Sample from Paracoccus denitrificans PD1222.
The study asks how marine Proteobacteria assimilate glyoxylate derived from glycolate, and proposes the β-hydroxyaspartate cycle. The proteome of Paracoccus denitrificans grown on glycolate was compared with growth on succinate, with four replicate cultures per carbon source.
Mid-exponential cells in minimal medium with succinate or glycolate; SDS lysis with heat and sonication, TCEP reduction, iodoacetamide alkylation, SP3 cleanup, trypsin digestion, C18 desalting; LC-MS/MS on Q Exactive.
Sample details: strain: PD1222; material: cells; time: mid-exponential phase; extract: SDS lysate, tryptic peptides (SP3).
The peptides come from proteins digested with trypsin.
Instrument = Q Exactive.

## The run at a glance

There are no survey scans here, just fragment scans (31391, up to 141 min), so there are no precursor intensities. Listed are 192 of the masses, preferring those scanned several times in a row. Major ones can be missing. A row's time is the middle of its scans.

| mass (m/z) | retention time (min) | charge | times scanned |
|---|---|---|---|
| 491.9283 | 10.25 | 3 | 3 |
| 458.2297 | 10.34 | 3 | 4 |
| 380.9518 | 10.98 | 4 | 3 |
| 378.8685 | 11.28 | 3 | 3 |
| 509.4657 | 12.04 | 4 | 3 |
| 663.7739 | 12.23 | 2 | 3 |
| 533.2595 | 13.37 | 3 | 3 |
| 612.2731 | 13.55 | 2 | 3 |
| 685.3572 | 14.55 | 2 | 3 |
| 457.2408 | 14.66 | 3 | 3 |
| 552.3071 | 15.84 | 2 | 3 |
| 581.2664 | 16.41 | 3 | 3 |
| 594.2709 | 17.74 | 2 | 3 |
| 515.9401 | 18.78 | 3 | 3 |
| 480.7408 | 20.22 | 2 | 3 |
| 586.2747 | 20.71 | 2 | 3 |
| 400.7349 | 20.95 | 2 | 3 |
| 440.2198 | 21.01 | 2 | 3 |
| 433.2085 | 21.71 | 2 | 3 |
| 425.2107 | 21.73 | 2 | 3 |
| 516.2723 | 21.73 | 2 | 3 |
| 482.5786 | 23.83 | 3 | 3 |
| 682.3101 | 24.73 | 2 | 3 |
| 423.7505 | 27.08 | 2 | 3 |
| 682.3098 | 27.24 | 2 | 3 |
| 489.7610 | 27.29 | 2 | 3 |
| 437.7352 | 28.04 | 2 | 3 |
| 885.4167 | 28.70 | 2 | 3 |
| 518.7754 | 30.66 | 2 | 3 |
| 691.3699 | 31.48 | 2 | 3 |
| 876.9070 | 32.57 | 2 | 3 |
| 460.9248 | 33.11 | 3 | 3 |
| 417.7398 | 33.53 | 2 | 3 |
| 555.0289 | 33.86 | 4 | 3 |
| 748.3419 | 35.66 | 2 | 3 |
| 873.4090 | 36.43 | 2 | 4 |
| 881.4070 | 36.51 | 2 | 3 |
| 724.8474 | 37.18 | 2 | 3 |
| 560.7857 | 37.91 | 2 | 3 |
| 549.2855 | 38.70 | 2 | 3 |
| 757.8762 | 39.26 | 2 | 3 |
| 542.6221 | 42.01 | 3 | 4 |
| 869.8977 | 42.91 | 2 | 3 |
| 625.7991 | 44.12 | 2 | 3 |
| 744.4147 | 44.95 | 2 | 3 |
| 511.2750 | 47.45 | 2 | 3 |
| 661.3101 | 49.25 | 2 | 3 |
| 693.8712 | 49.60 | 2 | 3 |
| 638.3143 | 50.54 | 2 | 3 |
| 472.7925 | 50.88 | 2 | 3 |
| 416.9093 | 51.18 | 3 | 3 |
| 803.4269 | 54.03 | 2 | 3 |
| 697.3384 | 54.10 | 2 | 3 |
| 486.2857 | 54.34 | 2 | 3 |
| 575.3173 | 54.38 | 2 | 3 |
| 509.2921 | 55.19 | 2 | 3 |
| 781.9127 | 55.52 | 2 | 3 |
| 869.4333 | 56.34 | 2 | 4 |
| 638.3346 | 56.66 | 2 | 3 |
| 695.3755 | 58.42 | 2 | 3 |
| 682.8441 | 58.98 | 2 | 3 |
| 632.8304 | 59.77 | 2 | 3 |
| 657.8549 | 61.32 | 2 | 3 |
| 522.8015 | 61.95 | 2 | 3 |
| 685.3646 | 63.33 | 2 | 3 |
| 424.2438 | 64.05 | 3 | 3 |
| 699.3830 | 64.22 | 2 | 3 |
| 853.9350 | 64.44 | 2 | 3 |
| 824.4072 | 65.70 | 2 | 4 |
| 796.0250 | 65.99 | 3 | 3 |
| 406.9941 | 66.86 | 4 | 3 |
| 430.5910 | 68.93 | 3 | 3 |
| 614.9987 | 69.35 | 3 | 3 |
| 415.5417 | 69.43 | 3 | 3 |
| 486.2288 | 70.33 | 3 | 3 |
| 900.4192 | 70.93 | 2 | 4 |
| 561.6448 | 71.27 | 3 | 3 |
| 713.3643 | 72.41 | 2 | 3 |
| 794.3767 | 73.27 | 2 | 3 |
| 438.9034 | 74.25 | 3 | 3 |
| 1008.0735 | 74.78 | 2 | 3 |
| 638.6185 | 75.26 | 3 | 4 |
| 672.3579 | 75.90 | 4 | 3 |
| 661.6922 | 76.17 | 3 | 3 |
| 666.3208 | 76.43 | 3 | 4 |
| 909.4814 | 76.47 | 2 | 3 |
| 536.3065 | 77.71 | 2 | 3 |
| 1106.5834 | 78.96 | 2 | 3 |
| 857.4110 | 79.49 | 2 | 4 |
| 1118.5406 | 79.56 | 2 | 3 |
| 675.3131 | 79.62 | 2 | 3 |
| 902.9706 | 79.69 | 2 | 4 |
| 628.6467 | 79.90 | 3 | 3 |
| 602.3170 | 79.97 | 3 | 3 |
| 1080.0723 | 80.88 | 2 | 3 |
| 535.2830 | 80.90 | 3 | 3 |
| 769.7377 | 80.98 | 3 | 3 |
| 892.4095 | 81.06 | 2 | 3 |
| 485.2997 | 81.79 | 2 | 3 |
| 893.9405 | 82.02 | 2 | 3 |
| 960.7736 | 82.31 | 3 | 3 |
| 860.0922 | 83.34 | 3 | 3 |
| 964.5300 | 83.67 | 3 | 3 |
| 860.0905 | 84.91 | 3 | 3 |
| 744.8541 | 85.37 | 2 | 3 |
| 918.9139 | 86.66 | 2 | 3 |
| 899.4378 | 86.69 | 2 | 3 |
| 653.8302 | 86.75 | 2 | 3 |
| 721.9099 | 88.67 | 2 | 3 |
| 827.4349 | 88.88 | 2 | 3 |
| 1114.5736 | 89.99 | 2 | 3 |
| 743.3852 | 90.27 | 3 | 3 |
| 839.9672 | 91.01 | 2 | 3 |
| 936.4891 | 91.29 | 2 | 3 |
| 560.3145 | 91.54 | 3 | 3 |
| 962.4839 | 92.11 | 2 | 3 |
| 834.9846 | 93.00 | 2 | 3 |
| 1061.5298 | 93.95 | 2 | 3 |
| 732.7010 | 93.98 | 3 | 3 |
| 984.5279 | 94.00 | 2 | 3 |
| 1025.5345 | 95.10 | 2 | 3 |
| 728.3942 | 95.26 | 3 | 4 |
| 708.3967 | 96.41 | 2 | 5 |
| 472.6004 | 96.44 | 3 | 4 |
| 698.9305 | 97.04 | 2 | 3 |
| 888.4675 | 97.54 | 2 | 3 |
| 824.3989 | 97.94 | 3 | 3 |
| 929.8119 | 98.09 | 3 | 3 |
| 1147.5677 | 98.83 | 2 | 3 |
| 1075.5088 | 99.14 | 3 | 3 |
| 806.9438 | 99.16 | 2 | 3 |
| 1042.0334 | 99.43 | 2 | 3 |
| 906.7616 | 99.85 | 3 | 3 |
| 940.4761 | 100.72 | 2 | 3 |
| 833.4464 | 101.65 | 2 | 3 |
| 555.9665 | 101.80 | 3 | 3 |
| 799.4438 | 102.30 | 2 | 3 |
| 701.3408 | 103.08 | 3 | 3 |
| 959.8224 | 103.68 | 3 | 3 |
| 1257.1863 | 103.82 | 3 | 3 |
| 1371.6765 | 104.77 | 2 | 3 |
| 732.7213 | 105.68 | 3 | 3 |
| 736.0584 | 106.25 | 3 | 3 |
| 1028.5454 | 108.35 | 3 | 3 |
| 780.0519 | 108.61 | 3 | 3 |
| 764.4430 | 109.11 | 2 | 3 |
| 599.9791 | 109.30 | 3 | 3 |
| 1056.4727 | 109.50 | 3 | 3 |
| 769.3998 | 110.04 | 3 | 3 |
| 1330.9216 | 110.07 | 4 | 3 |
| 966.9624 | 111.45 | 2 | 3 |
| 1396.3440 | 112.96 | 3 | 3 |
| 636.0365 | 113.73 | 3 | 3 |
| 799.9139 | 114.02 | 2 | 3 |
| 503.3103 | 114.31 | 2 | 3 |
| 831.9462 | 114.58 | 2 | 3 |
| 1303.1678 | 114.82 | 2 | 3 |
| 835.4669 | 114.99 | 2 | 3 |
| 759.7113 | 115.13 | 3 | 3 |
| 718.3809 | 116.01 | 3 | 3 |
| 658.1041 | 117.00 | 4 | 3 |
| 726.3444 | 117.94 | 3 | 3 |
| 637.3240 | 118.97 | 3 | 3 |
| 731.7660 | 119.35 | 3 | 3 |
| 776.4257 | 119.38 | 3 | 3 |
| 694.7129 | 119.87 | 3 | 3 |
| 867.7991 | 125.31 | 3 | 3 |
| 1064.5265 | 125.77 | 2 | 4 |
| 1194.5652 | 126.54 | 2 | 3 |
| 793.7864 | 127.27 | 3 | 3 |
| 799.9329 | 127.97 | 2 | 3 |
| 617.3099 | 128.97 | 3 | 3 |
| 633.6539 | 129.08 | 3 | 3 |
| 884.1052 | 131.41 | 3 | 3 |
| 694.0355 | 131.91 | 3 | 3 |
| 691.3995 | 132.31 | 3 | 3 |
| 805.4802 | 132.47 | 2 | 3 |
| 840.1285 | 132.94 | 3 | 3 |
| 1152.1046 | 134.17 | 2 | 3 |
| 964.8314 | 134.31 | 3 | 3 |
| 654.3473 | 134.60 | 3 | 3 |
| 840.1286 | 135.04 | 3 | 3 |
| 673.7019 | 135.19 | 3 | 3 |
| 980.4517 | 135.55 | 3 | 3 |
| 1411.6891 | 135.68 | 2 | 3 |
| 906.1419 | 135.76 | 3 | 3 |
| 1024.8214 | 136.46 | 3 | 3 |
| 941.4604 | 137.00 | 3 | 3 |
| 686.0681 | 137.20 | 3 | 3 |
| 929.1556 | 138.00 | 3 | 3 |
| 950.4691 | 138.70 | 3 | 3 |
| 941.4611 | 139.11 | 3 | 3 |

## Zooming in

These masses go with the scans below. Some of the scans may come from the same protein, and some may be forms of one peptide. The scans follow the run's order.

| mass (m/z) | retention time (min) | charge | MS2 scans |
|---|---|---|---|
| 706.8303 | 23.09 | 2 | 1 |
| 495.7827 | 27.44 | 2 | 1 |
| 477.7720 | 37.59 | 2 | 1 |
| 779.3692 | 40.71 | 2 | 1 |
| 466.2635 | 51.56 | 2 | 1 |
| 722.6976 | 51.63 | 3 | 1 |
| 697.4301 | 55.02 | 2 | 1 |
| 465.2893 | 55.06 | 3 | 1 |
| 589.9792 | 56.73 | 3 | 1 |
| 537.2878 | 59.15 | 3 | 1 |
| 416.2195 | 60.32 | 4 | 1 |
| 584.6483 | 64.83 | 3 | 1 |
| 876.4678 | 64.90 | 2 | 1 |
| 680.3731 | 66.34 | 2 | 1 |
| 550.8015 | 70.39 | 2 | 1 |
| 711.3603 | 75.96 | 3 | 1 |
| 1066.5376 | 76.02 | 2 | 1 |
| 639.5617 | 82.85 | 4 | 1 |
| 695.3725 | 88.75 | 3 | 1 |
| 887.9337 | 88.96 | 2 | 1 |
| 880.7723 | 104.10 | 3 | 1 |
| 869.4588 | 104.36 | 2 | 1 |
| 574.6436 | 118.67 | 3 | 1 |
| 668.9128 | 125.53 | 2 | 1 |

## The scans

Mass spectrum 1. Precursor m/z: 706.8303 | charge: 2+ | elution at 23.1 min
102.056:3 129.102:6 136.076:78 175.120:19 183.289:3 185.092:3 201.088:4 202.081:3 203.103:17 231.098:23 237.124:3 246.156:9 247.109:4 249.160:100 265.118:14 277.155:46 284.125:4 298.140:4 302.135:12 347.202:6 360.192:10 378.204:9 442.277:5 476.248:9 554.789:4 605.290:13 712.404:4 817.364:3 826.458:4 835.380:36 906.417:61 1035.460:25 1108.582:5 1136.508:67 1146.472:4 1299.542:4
Explained peaks:
- 175.120: y1
- 246.156: y2
- 347.202: y3
- 476.248: y4
- 605.290: y5
- 835.380: y7
- 906.417: y8
- 1035.460: y9
- 1136.508: y10
- 277.155: b2
- 378.204: b3
- 817.364: y7-H2O
- 360.192: b3-H2O
- 249.160: a2
- 201.088: int(EA)
- 203.103: int(TE-CO)
- 231.098: int(TE)
- 237.124: int(YT-CO)
- 247.109: int(YT-H2O)
- 265.118: int(YT)
- 284.125: int(TEA-H2O)
- 302.135: int(TEA)
- 102.056: immonium E
- 136.076: immonium Y
Best candidate: LYTEAETEETAR (prob. 99%)

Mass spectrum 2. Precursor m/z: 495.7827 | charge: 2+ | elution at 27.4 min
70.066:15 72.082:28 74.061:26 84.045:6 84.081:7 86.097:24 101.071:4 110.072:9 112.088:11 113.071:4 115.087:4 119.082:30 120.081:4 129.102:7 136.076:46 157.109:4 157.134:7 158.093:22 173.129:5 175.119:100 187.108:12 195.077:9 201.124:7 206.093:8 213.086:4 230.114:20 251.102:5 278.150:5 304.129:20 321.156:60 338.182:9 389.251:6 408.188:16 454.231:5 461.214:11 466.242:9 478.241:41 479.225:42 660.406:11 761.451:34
Explained peaks:
- 175.119: y1
- 389.251: y3
- 660.406: y6
- 761.451: y7
- 230.114: b2
- 157.109: y1-H2O
- 158.093: y1-NH3
- 213.086: b2-NH3
- 74.061: a1
- 84.045: immonium Q-NH3
- 86.097: immonium L/I
- 101.071: immonium Q
- 112.088: immonium R-NH3
Best candidate: TQTGTLTIR (prob. 99%)

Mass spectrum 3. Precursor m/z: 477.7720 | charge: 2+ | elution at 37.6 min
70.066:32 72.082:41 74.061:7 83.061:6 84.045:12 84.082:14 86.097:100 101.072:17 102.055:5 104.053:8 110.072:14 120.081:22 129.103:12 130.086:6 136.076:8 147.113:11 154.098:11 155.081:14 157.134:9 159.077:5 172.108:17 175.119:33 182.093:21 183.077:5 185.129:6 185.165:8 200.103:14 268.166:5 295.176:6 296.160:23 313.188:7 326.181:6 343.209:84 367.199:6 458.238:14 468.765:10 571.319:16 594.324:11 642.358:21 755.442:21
Explained peaks:
- 175.119: y1
- 343.209: y3
- 458.238: y4
- 571.319: y5
- 642.358: y6
- 755.442: y7
- 200.103: b2
- 313.188: b3
- 326.181: y3-NH3
- 182.093: b2-H2O
- 183.077: b2-NH3
- 295.176: b3-H2O
- 296.160: b3-NH3
- 367.199: b4-NH3
- 594.324: b6-H2O
- 101.072: a1
- 172.108: a2
- 468.765: precursor-H2O(2+)
- 157.134: int(AL-CO)
- 185.129: int(AL)
- 70.066: immonium P
- 84.045: immonium Q-NH3
- 86.097: immonium L/I
Best candidate: QALALDPAR (prob. 99%)

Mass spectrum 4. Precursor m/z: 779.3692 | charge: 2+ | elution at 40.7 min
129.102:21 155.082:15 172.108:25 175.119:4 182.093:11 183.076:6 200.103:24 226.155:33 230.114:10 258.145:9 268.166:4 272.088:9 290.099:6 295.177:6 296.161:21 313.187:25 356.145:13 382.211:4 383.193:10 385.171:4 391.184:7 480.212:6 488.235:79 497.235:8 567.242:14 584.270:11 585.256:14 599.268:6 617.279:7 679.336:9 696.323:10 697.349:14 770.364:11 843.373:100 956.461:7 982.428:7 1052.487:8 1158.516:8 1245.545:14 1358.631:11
Explained peaks:
- 391.184: y3
- 488.235: y4
- 617.279: y5
- 843.373: y7
- 956.461: y8
- 1158.516: y10
- 1245.545: y11
- 1358.631: y12
- 200.103: b2
- 313.187: b3
- 599.268: y5-H2O
- 182.093: b2-H2O
- 183.076: b2-NH3
- 295.177: b3-H2O
- 296.161: b3-NH3
- 382.211: b4-H2O
- 383.193: b4-NH3
- 497.235: b5-H2O
- 584.270: b6-H2O
- 585.256: b6-NH3
- 697.349: b7-H2O
- 1052.487: b10-H2O
- 172.108: a2
- 770.364: precursor-H2O(2+)
- 226.155: int(PK)
- 272.088: int(SDS-H2O)
- 290.099: int(SDS)
- 356.145: int(PEE)
- 696.323: int(PEEPKD)
Best candidate: QALSDSIPEEPKDE (prob. 99%)

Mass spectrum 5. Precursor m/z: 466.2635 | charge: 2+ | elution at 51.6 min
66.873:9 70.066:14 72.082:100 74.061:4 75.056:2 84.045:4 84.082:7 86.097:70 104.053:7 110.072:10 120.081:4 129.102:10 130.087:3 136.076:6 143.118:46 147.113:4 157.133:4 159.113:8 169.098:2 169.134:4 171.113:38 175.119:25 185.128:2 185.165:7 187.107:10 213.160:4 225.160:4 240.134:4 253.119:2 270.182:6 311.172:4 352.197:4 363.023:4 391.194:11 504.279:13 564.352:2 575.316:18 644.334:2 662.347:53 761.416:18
Explained peaks:
- 175.119: y1
- 391.194: y3
- 504.279: y4
- 575.316: y5
- 662.347: y6
- 761.416: y7
- 171.113: b2
- 270.182: b3
- 644.334: y6-H2O
- 143.118: a2
- 157.133: int(AL-CO)
- 159.113: int(VS-CO)
- 169.098: int(VS-H2O)
- 185.128: int(AL)
- 185.165: int(LV-CO)
- 187.107: int(VS)
- 213.160: int(LV)
- 72.082: immonium V
- 74.061: immonium T
- 86.097: immonium L/I
Best candidate: GLVSALTDR (prob. 99%)

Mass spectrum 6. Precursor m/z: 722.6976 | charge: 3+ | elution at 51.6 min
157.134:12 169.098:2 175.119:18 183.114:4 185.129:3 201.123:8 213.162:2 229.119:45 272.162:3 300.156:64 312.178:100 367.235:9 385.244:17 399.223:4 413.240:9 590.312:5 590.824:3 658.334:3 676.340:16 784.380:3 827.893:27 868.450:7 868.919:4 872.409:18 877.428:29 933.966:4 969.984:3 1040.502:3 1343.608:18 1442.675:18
Explained peaks:
- 175.119: y1
- 312.178: y2
- 590.312: y10(2+)
- 676.340: y12(2+)
- 784.380: y14(2+)
- 827.893: y15(2+)
- 877.428: y16(2+)
- 933.966: y17(2+)
- 229.119: b2
- 300.156: b3
- 413.240: b4
- 1442.675: b14
- 868.919: y16-NH3(2+)
- 201.123: a2
- 272.162: a3
- 385.244: a4
- 157.134: int(AI-CO)
- 185.129: int(AI)
- 213.162: int(IV)
- 399.223: int(DAIV)
Best candidate: LDAIVSTDGDSDRPLLADHR (prob. 99%)

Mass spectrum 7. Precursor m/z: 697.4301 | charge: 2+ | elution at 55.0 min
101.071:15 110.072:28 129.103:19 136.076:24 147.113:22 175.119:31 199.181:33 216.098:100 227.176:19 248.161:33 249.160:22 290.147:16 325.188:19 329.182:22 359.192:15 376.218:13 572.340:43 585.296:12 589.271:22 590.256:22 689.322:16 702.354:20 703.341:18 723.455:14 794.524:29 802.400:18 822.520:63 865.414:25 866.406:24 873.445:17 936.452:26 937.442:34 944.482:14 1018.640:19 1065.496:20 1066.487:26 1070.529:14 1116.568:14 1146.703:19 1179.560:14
Explained peaks:
- 147.113: y1
- 248.161: y2
- 376.218: y3
- 572.340: y5
- 723.455: b7
- 822.520: b8
- 1018.640: b10
- 1146.703: b11
- 129.103: y1-H2O
- 359.192: y3-NH3
- 794.524: a8
- 325.188: int(PVQ)
- 101.071: immonium Q
Best candidate: TRVPVIGVPVQTK (prob. 90%)
Further peaks fit a co-eluting peptide: TNLEAYIANNDR [z=2] - y1 175.119, b2 216.098, y2 290.147, b3 329.182, y5 589.271, y6 702.354, y7 865.414, y8 936.452, y9 1065.496

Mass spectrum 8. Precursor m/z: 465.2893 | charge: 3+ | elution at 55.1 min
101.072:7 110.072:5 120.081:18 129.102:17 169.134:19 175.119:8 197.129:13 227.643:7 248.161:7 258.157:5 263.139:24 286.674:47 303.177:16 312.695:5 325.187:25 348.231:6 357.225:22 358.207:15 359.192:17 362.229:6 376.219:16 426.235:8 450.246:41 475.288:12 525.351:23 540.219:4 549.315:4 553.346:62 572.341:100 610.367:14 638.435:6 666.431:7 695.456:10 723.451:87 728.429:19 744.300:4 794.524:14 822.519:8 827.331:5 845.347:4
The same neutral mass as scan 7, at another charge and at about the same time. Shared peaks include that scan's b7, b8, y2, y3 and y5.
Explained peaks:
- 248.161: y2
- 376.219: y3
- 475.288: y4
- 572.341: y5
- 286.674: y5(2+)
- 728.429: y7
- 258.157: b2
- 357.225: b3
- 227.643: b4(2+)
- 553.346: b5
- 666.431: b6
- 723.451: b7
- 362.229: b7(2+)
- 822.519: b8
- 129.102: y1-H2O
- 358.207: y3-H2O
- 359.192: y3-NH3
- 525.351: a5
- 638.435: a6
- 695.456: a7
- 794.524: a8
- 169.134: int(VP-CO)
- 197.129: int(VP)
- 325.187: int(PVQ)
- 426.235: int(PVQT)
- 101.072: immonium Q
Best candidate: TRVPVIGVPVQTK (prob. 99%)

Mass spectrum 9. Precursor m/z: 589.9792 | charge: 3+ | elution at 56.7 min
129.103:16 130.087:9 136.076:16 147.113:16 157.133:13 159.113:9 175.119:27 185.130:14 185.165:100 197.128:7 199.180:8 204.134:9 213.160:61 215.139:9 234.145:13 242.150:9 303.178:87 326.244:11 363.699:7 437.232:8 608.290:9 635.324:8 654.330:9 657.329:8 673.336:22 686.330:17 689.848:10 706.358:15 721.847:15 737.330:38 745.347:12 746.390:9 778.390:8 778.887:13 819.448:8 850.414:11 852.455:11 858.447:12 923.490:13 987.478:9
Explained peaks:
- 147.113: y1
- 234.145: y2
- 737.330: y7
- 850.414: y8
- 987.478: y9
- 686.330: y15(2+)
- 721.847: y16(2+)
- 778.390: y17(2+)
- 213.160: b2
- 326.244: b3
- 129.103: y1-H2O
- 130.087: y1-NH3
- 673.336: y7-CH4SO
- 654.330: y15-CH4SO(2+)
- 689.848: y16-CH4SO(2+)
- 746.390: y17-CH4SO(2+)
- 185.165: a2
- 157.133: int(IA-CO)
- 185.130: int(IA)
- 242.150: int(IAG)
- 778.887: y17(2+) M+1
Best candidate: VIIAGAGGAAHLPGM(ox)MASK (prob. 55%); or VIIAGAGGAAHLPGMM(ox)ASK (prob. 35%)
The fragments leave the site open.

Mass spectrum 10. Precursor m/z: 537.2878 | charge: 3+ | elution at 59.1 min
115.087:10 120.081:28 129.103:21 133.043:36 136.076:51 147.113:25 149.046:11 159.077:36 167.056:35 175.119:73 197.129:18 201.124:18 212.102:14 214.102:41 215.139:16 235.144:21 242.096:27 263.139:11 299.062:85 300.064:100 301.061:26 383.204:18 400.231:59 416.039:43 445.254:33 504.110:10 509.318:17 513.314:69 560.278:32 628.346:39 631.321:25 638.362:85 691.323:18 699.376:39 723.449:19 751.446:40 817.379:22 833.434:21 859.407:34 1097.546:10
Explained peaks:
- 175.119: y1
- 400.231: y3
- 513.314: y4
- 628.346: y5
- 699.376: y6
- 859.407: y7
- 509.318: b5
- 638.362: b6
- 751.446: b7
- 1097.546: b10
- 383.204: y3-NH3
- 723.449: a7
- 133.043: immonium C(cam)
Best candidate: ARPLAELC(cam)ADLPQR (prob. 99%)

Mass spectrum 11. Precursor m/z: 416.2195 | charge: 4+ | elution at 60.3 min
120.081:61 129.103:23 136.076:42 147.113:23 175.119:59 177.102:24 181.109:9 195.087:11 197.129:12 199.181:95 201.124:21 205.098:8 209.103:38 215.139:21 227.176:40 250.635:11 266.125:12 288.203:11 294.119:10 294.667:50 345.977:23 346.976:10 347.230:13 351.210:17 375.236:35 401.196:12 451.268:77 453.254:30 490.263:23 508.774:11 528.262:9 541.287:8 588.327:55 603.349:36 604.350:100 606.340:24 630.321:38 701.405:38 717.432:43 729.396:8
Explained peaks:
- 175.119: y1
- 288.203: y2
- 451.268: y3
- 588.327: y4
- 294.667: y4(2+)
- 701.405: y5
- 351.210: y5(2+)
- 453.254: y7(2+)
- 528.262: b5
- 508.774: y8-NH3(2+)
- 266.125: int(AHG)
- 120.081: immonium F
- 136.076: immonium Y
Best candidate: VAHGYTQGFLHYLR (prob. 99%)

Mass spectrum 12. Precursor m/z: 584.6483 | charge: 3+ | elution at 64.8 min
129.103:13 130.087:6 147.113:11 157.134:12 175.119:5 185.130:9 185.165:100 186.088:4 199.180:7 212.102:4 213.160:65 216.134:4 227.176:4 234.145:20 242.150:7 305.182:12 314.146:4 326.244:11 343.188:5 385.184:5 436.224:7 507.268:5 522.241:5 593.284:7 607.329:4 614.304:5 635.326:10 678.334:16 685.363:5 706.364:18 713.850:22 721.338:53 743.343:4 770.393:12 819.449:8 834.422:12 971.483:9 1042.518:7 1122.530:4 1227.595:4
Explained peaks:
- 147.113: y1
- 234.145: y2
- 305.182: y3
- 436.224: y4
- 721.338: y7
- 834.422: y8
- 971.483: y9
- 1042.518: y10
- 1227.595: y13
- 614.304: y13(2+)
- 678.334: y15(2+)
- 713.850: y16(2+)
- 770.393: y17(2+)
- 213.160: b2
- 326.244: b3
- 129.103: y1-H2O
- 130.087: y1-NH3
- 216.134: y2-H2O
- 185.165: a2
- 157.134: int(IA-CO)
- 185.130: int(IA)
- 186.088: int(GAG)
- 199.180: int(II-CO)
- 227.176: int(II)
- 242.150: int(IAG)
Best candidate: VIIAGAGGAAHLPGMMASK (prob. 99%)

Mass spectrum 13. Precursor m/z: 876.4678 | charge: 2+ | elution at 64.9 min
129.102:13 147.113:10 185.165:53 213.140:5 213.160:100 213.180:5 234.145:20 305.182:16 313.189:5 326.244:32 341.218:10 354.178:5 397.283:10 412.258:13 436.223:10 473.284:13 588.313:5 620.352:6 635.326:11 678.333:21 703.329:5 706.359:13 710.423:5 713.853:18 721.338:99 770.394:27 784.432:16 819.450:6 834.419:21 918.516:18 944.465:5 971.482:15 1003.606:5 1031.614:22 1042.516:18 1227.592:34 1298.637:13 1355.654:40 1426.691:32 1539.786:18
Same neutral mass as scan 12, in a different charge state and at about the same time. The peaks in common include scan 12's y7, y8, y9, y10, y13, y15(2+), y16(2+) and y17(2+).
Explained peaks:
- 147.113: y1
- 234.145: y2
- 305.182: y3
- 436.223: y4
- 721.338: y7
- 834.419: y8
- 971.482: y9
- 1042.516: y10
- 1227.592: y13
- 1298.637: y14
- 1355.654: y15
- 678.333: y15(2+)
- 1426.691: y16
- 713.853: y16(2+)
- 1539.786: y17
- 770.394: y17(2+)
- 213.160: b2
- 326.244: b3
- 397.283: b4
- 710.423: b9
- 918.516: b11
- 1031.614: b12
- 129.102: y1-H2O
- 703.329: y7-H2O
- 185.165: a2
- 1003.606: a12
- 313.189: int(IAGA)
Best candidate: VIIAGAGGAAHLPGMMASK (prob. 99%)

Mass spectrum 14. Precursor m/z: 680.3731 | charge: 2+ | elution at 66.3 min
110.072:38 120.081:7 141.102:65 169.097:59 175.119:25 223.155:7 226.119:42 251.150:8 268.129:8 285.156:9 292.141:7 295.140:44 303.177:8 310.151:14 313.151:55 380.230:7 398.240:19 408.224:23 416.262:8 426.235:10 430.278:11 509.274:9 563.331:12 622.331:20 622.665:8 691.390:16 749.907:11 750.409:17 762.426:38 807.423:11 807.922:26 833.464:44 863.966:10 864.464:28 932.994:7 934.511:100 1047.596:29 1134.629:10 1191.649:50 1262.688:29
Explained peaks:
- 175.119: y1
- 303.177: y2
- 416.262: y3
- 563.331: y4
- 691.390: y5
- 762.426: y6
- 833.464: y7
- 934.511: y8
- 1047.596: y9
- 1134.629: y10
- 1191.649: y11
- 1262.688: y12
- 169.097: b2
- 226.119: b3
- 313.151: b4
- 426.235: b5
- 295.140: b4-H2O
- 408.224: b5-H2O
- 509.274: b6-H2O
- 141.102: a2
- 285.156: a4
- 398.240: a5
- 120.081: immonium F
Best candidate: PAGSITAAQFLQR (prob. 90%)

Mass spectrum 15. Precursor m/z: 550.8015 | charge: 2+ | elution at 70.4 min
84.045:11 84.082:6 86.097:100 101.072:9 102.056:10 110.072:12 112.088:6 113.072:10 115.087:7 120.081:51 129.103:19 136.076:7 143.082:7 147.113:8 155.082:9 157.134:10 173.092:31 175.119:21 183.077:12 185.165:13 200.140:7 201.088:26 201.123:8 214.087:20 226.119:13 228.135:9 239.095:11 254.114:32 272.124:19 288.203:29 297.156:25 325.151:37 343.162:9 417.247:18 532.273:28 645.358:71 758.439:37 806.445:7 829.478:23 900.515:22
Explained peaks:
- 175.119: y1
- 288.203: y2
- 417.247: y3
- 532.273: y4
- 645.358: y5
- 758.439: y6
- 829.478: y7
- 900.515: y8
- 201.088: b2
- 272.124: b3
- 343.162: b4
- 183.077: b2-H2O
- 254.114: b3-H2O
- 325.151: b4-H2O
- 102.056: a1
- 173.092: a2
- 115.087: int(AA-CO)
- 143.082: int(AA)
- 84.045: immonium E-H2O
- 86.097: immonium L/I
- 112.088: immonium R-NH3
Best candidate: EAAAILDELR (prob. 99%)

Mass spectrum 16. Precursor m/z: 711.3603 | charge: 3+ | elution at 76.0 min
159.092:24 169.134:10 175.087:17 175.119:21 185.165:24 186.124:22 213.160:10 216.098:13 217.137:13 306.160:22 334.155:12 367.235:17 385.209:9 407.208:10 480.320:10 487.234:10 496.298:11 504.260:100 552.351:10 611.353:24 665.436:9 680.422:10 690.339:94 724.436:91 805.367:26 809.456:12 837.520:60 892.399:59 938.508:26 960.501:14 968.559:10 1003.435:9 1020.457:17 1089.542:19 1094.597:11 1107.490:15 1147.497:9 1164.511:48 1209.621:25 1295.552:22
Explained peaks:
- 175.119: y1
- 306.160: y2
- 407.208: y3
- 504.260: y4
- 690.339: y5
- 805.367: y6
- 892.399: y7
- 1020.457: y8
- 1107.490: y9
- 1164.511: y10
- 1295.552: y11
- 611.353: b7
- 724.436: b8
- 837.520: b9
- 968.559: b10
- 487.234: y4-NH3
- 1003.435: y8-NH3
- 1094.597: b12-H2O
- 186.124: int(GK)
- 216.098: int(SQ)
- 367.235: int(PVGI)
- 480.320: int(PVGII)
- 159.092: immonium W
Best candidate: ATGKPVGIIMGSQSDWPTMR (prob. 99%)

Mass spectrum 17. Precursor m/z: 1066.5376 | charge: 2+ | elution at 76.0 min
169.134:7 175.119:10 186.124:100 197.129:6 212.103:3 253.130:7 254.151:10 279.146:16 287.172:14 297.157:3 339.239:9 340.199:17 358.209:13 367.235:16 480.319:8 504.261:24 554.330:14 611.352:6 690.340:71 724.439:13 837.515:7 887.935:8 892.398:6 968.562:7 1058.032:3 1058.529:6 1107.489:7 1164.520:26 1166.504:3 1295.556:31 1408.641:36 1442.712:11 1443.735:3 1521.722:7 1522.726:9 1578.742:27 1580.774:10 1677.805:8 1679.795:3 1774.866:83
Same neutral mass as scan 16, in a different charge state and at about the same time. Recurring here: scan 16's b10, y1, y4, y5, y7, y9, y10 and y11.
Explained peaks:
- 175.119: y1
- 504.261: y4
- 690.340: y5
- 892.398: y7
- 1107.489: y9
- 1164.520: y10
- 1295.556: y11
- 1408.641: y12
- 1521.722: y13
- 1578.742: y14
- 1677.805: y15
- 1774.866: y16
- 887.935: y16(2+)
- 358.209: b4
- 554.330: b6
- 611.352: b7
- 724.439: b8
- 837.515: b9
- 968.562: b10
- 212.103: b3-H2O
- 340.199: b4-H2O
- 1058.032: precursor-NH3(2+)
- 169.134: int(PV-CO)
- 186.124: int(GK)
- 197.129: int(PV)
- 254.151: int(PVG)
- 287.172: int(TGK)
- 367.235: int(PVGI)
- 480.319: int(PVGII)
- 1058.529: precursor-NH3(2+) M+1
- 1522.726: y13 M+1
Best candidate: ATGKPVGIIMGSQSDWPTMR (prob. 99%)

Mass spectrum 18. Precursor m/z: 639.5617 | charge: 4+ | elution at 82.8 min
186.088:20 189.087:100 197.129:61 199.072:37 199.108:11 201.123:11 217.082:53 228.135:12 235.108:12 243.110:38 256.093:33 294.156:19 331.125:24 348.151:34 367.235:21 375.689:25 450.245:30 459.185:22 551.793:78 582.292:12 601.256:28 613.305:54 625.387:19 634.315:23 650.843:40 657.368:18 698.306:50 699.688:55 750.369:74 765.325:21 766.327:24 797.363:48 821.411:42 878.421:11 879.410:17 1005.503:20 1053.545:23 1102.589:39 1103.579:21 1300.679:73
Explained peaks:
- 450.245: y4
- 613.305: y5
- 750.369: y6
- 375.689: y6(2+)
- 821.411: y7
- 1102.589: y10
- 551.793: y10(2+)
- 1300.679: y12
- 650.843: y12(2+)
- 634.315: y17(3+)
- 699.688: y19(3+)
- 217.082: b2
- 331.125: b4
- 459.185: b5
- 199.072: b2-H2O
- 256.093: b3-H2O
- 189.087: a2
- 186.088: int(GQ)
- 197.129: int(PV)
- 199.108: int(PT)
- 235.108: int(YA)
- 243.110: int(GGQ)
- 294.156: int(GHV)
- 698.306: int(PVFC(cam)GH)
Best candidate: DTGGQPVFC(cam)GHVPTPALAHYAFGR (prob. 90%)

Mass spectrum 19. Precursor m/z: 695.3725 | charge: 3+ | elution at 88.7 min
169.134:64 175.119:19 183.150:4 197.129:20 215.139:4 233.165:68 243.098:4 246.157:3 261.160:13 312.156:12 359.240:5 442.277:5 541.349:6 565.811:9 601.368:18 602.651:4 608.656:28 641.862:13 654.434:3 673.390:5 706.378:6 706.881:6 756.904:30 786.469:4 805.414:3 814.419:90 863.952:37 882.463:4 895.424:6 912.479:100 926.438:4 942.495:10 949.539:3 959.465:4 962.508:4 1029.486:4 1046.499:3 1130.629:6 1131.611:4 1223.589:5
Explained peaks:
- 175.119: y1
- 246.157: y2
- 359.240: y3
- 601.368: y5
- 942.495: y8
- 641.862: y11(2+)
- 706.378: y12(2+)
- 756.904: y13(2+)
- 814.419: y14(2+)
- 863.952: y15(2+)
- 912.479: y16(2+)
- 608.656: y16(3+)
- 261.160: b2
- 805.414: y14-H2O(2+)
- 233.165: a2
- 169.134: int(PV-CO)
- 197.129: int(PV)
- 312.156: int(PVD)
- 706.881: y12(2+) M+1
Best candidate: FIPVDTEALRPEDIELAR (prob. 99%)

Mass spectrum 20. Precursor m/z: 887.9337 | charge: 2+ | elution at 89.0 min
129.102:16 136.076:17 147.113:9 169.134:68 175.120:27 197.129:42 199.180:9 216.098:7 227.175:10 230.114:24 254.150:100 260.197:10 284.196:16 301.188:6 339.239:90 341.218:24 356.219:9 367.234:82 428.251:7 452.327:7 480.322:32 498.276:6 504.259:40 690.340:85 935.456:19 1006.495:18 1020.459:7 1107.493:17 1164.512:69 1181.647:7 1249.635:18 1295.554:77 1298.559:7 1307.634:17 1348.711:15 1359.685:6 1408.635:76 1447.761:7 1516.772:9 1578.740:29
Relative to scan 16, this peptide measures about 357.21 Da lighter. The peaks in common include scan 16's y1, y4, y5, y8, y9, y10 and y11. Moved by the same mass: scan 16's b7 to 254.150 (b3 here), b8 to 367.234 (b4 here), b9 to 480.322 (b5 here).
Explained peaks:
- 175.120: y1
- 504.259: y4
- 690.340: y5
- 1020.459: y8
- 1107.493: y9
- 1164.512: y10
- 1295.554: y11
- 1408.635: y12
- 1578.740: y14
- 197.129: b2
- 254.150: b3
- 367.234: b4
- 480.322: b5
- 169.134: a2
- 339.239: a4
- 452.327: a5
- 199.180: int(II-CO)
- 216.098: int(SQ)
- 227.175: int(II)
- 284.196: int(GII)
Best candidate: PVGIIMGSQSDWPTMR (prob. 99%)

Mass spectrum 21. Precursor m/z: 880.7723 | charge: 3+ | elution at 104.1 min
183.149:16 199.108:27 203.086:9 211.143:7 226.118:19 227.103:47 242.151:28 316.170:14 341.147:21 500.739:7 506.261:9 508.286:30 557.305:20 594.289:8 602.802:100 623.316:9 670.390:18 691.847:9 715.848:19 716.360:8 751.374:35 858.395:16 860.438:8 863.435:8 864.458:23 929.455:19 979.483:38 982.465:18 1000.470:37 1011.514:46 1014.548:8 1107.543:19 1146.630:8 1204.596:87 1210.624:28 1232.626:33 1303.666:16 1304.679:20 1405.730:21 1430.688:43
Explained peaks:
- 508.286: y4
- 623.316: y5
- 751.374: y6
- 864.458: y7
- 979.483: y8
- 1107.543: y9
- 1204.596: y10
- 602.802: y10(2+)
- 1430.688: y12
- 715.848: y12(2+)
- 858.395: b9
- 1000.470: b11
- 1210.624: b13
- 594.289: y10-NH3(2+)
- 982.465: b11-H2O
- 183.149: int(PL-CO)
- 199.108: int(PE-CO)
- 211.143: int(PL)
- 226.118: int(PQ)
- 227.103: int(PE)
- 242.151: int(IQ)
- 341.147: int(PQD)
Best candidate: FGPDGGLVDAAPLPEPQDIQDGYLR (prob. 90%)

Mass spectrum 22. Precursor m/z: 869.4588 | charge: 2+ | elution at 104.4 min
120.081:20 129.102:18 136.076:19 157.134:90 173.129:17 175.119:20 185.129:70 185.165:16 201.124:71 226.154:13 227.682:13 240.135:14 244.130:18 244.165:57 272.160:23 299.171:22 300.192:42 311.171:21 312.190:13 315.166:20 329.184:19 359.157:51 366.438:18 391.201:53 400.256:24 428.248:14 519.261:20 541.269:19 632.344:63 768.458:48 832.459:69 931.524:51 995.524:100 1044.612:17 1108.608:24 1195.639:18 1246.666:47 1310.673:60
Explained peaks:
- 244.165: y2
- 391.201: y3
- 519.261: y4
- 632.344: y5
- 832.459: y7
- 995.524: y8
- 1108.608: y9
- 1195.639: y10
- 1310.673: y11
- 185.129: b2
- 272.160: b3
- 329.184: b4
- 428.248: b5
- 129.102: y1-H2O
- 226.154: y2-H2O
- 768.458: y7-CH4SO
- 931.524: y8-CH4SO
- 1044.612: y9-CH4SO
- 1246.666: y11-CH4SO
- 311.171: b4-H2O
- 157.134: a2
- 400.256: a5
- 173.129: int(LS-CO)
- 201.124: int(LS)
- 244.130: int(SGV)
- 359.157: int(SGVD)
- 136.076: immonium Y
Best candidate: ALSGVDSLYSILQM(ox)PK (prob. 99%)

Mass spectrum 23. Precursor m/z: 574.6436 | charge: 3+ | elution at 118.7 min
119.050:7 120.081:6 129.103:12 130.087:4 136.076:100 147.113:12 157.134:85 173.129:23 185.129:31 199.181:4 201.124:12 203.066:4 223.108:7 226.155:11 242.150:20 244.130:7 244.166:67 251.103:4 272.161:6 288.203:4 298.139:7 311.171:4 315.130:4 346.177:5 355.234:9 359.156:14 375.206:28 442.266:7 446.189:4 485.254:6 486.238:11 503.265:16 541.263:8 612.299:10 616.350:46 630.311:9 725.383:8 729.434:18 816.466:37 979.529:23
Relative to scan 22, this peptide measures about 15.99 Da lighter. Shared peaks include that scan's b2, b3 and y2. Moved by the same mass: scan 22's y3 to 375.206, y4 to 503.265, y5 to 616.350, y7 to 816.466, y8 to 979.529.
Explained peaks:
- 147.113: y1
- 244.166: y2
- 375.206: y3
- 503.265: y4
- 616.350: y5
- 729.434: y6
- 816.466: y7
- 979.529: y8
- 185.129: b2
- 272.161: b3
- 630.311: b7
- 129.103: y1-H2O
- 130.087: y1-NH3
- 226.155: y2-H2O
- 485.254: y4-H2O
- 486.238: y4-NH3
- 311.171: b4-H2O
- 612.299: b7-H2O
- 725.383: b8-H2O
- 157.134: a2
- 173.129: int(LS-CO)
- 201.124: int(LS)
- 203.066: int(DS)
- 223.108: int(YS-CO)
- 242.150: int(LQ)
- 244.130: int(SGV)
- 251.103: int(YS)
- 355.234: int(ILQ)
- 359.156: int(SGVD)
- 442.266: int(SILQ)
- 136.076: immonium Y
Best candidate: ALSGVDSLYSILQMPK (prob. 99%)

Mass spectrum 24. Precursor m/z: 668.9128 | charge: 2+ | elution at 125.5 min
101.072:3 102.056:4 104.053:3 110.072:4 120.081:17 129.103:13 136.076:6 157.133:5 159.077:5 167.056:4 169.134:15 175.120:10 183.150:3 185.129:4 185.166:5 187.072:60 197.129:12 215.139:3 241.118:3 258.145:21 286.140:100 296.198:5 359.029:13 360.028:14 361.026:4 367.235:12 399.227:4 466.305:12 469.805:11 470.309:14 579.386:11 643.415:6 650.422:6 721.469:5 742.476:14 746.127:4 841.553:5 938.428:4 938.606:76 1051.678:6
Explained peaks:
- 643.415: y7
- 742.476: y8
- 841.553: y9
- 938.606: y10
- 469.805: y10(2+)
- 187.072: b2
- 286.140: b3
- 399.227: b4
- 129.103: y1-H2O
- 159.077: a2
- 258.145: a3
- 157.133: int(LA-CO)
- 169.134: int(PV-CO)
- 185.129: int(LA)
- 197.129: int(PV)
- 296.198: int(PVV)
- 367.235: int(PVVA)
- 466.305: int(PVVAV)
- 579.386: int(PVVAVL)
Best candidate: DAVLPVVAVLAAAK (prob. 90%)

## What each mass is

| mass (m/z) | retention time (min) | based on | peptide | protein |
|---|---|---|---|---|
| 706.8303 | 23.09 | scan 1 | LYTEAETEETAR | Phosphoglucomutase/phosphomannomutase alpha/beta/alpha domain I (A1BBJ1) |
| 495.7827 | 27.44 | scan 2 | TQTGTLTIR | Phosphoglucomutase/phosphomannomutase alpha/beta/alpha domain I (A1BBJ1) |
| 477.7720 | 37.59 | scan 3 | QALALDPAR | Phosphoglucomutase/phosphomannomutase alpha/beta/alpha domain I (A1BBJ1) |
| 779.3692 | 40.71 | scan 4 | QALSDSIPEEPKDE | purE |
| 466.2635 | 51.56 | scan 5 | GLVSALTDR | Phosphoglucomutase/phosphomannomutase alpha/beta/alpha domain I (A1BBJ1) |
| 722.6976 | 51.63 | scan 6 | LDAIVSTDGDSDRPLLADHR | Phosphoglucomutase/phosphomannomutase alpha/beta/alpha domain I (A1BBJ1) |
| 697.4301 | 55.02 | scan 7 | TRVPVIGVPVQTK | purE |
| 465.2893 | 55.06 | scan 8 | TRVPVIGVPVQTK | purE |
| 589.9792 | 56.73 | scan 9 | VIIAGAGGAAHLPGM(ox)MASK (site uncertain) | purE |
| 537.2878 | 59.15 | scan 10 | ARPLAELC(cam)ADLPQR | Phosphoglucomutase/phosphomannomutase alpha/beta/alpha domain I (A1BBJ1) |
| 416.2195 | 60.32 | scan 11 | VAHGYTQGFLHYLR | Phosphoglucomutase/phosphomannomutase alpha/beta/alpha domain I (A1BBJ1) |
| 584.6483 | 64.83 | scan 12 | VIIAGAGGAAHLPGMMASK | purE |
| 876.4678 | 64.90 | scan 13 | VIIAGAGGAAHLPGMMASK | purE |
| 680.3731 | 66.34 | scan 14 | PAGSITAAQFLQR | - |
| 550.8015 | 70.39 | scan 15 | EAAAILDELR | purE |
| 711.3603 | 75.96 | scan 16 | ATGKPVGIIMGSQSDWPTMR | purE |
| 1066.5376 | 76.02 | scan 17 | ATGKPVGIIMGSQSDWPTMR | purE |
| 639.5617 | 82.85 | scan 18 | DTGGQPVFC(cam)GHVPTPALAHYAFGR | Phosphoglucomutase/phosphomannomutase alpha/beta/alpha domain I (A1BBJ1) |
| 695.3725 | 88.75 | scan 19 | FIPVDTEALRPEDIELAR | Phosphoglucomutase/phosphomannomutase alpha/beta/alpha domain I (A1BBJ1) |
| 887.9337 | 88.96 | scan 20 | PVGIIMGSQSDWPTMR | purE |
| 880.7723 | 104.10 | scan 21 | FGPDGGLVDAAPLPEPQDIQDGYLR | Phosphoglucomutase/phosphomannomutase alpha/beta/alpha domain I (A1BBJ1) |
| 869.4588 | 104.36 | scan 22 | ALSGVDSLYSILQM(ox)PK | purE |
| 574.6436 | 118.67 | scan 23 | ALSGVDSLYSILQMPK | purE |
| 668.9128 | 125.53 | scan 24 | DAVLPVVAVLAAAK | Phosphoglucomutase/phosphomannomutase alpha/beta/alpha domain I (A1BBJ1) |

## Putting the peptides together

- Scans 1, 2, 3, 5, 6, 10, 11, 18, 19, 21 and 24: 11 peptides of Phosphoglucomutase/phosphomannomutase alpha/beta/alpha domain I (Pden_4824, A1BBJ1). These scans cover residues 2-10, 27-49, 83-106, 145-178, 227-244, 252-271, 366-393 and 470-481 of its 499 residues.
- Scans 4, 7, 8, 9, 12, 13, 15, 16, 17, 20, 22 and 23: 7 peptides of N5-carboxyaminoimidazole ribonucleotide mutase (purE, A1B450). These scans cover residues 4-33, 64-111 and 152-165 of its 165 residues.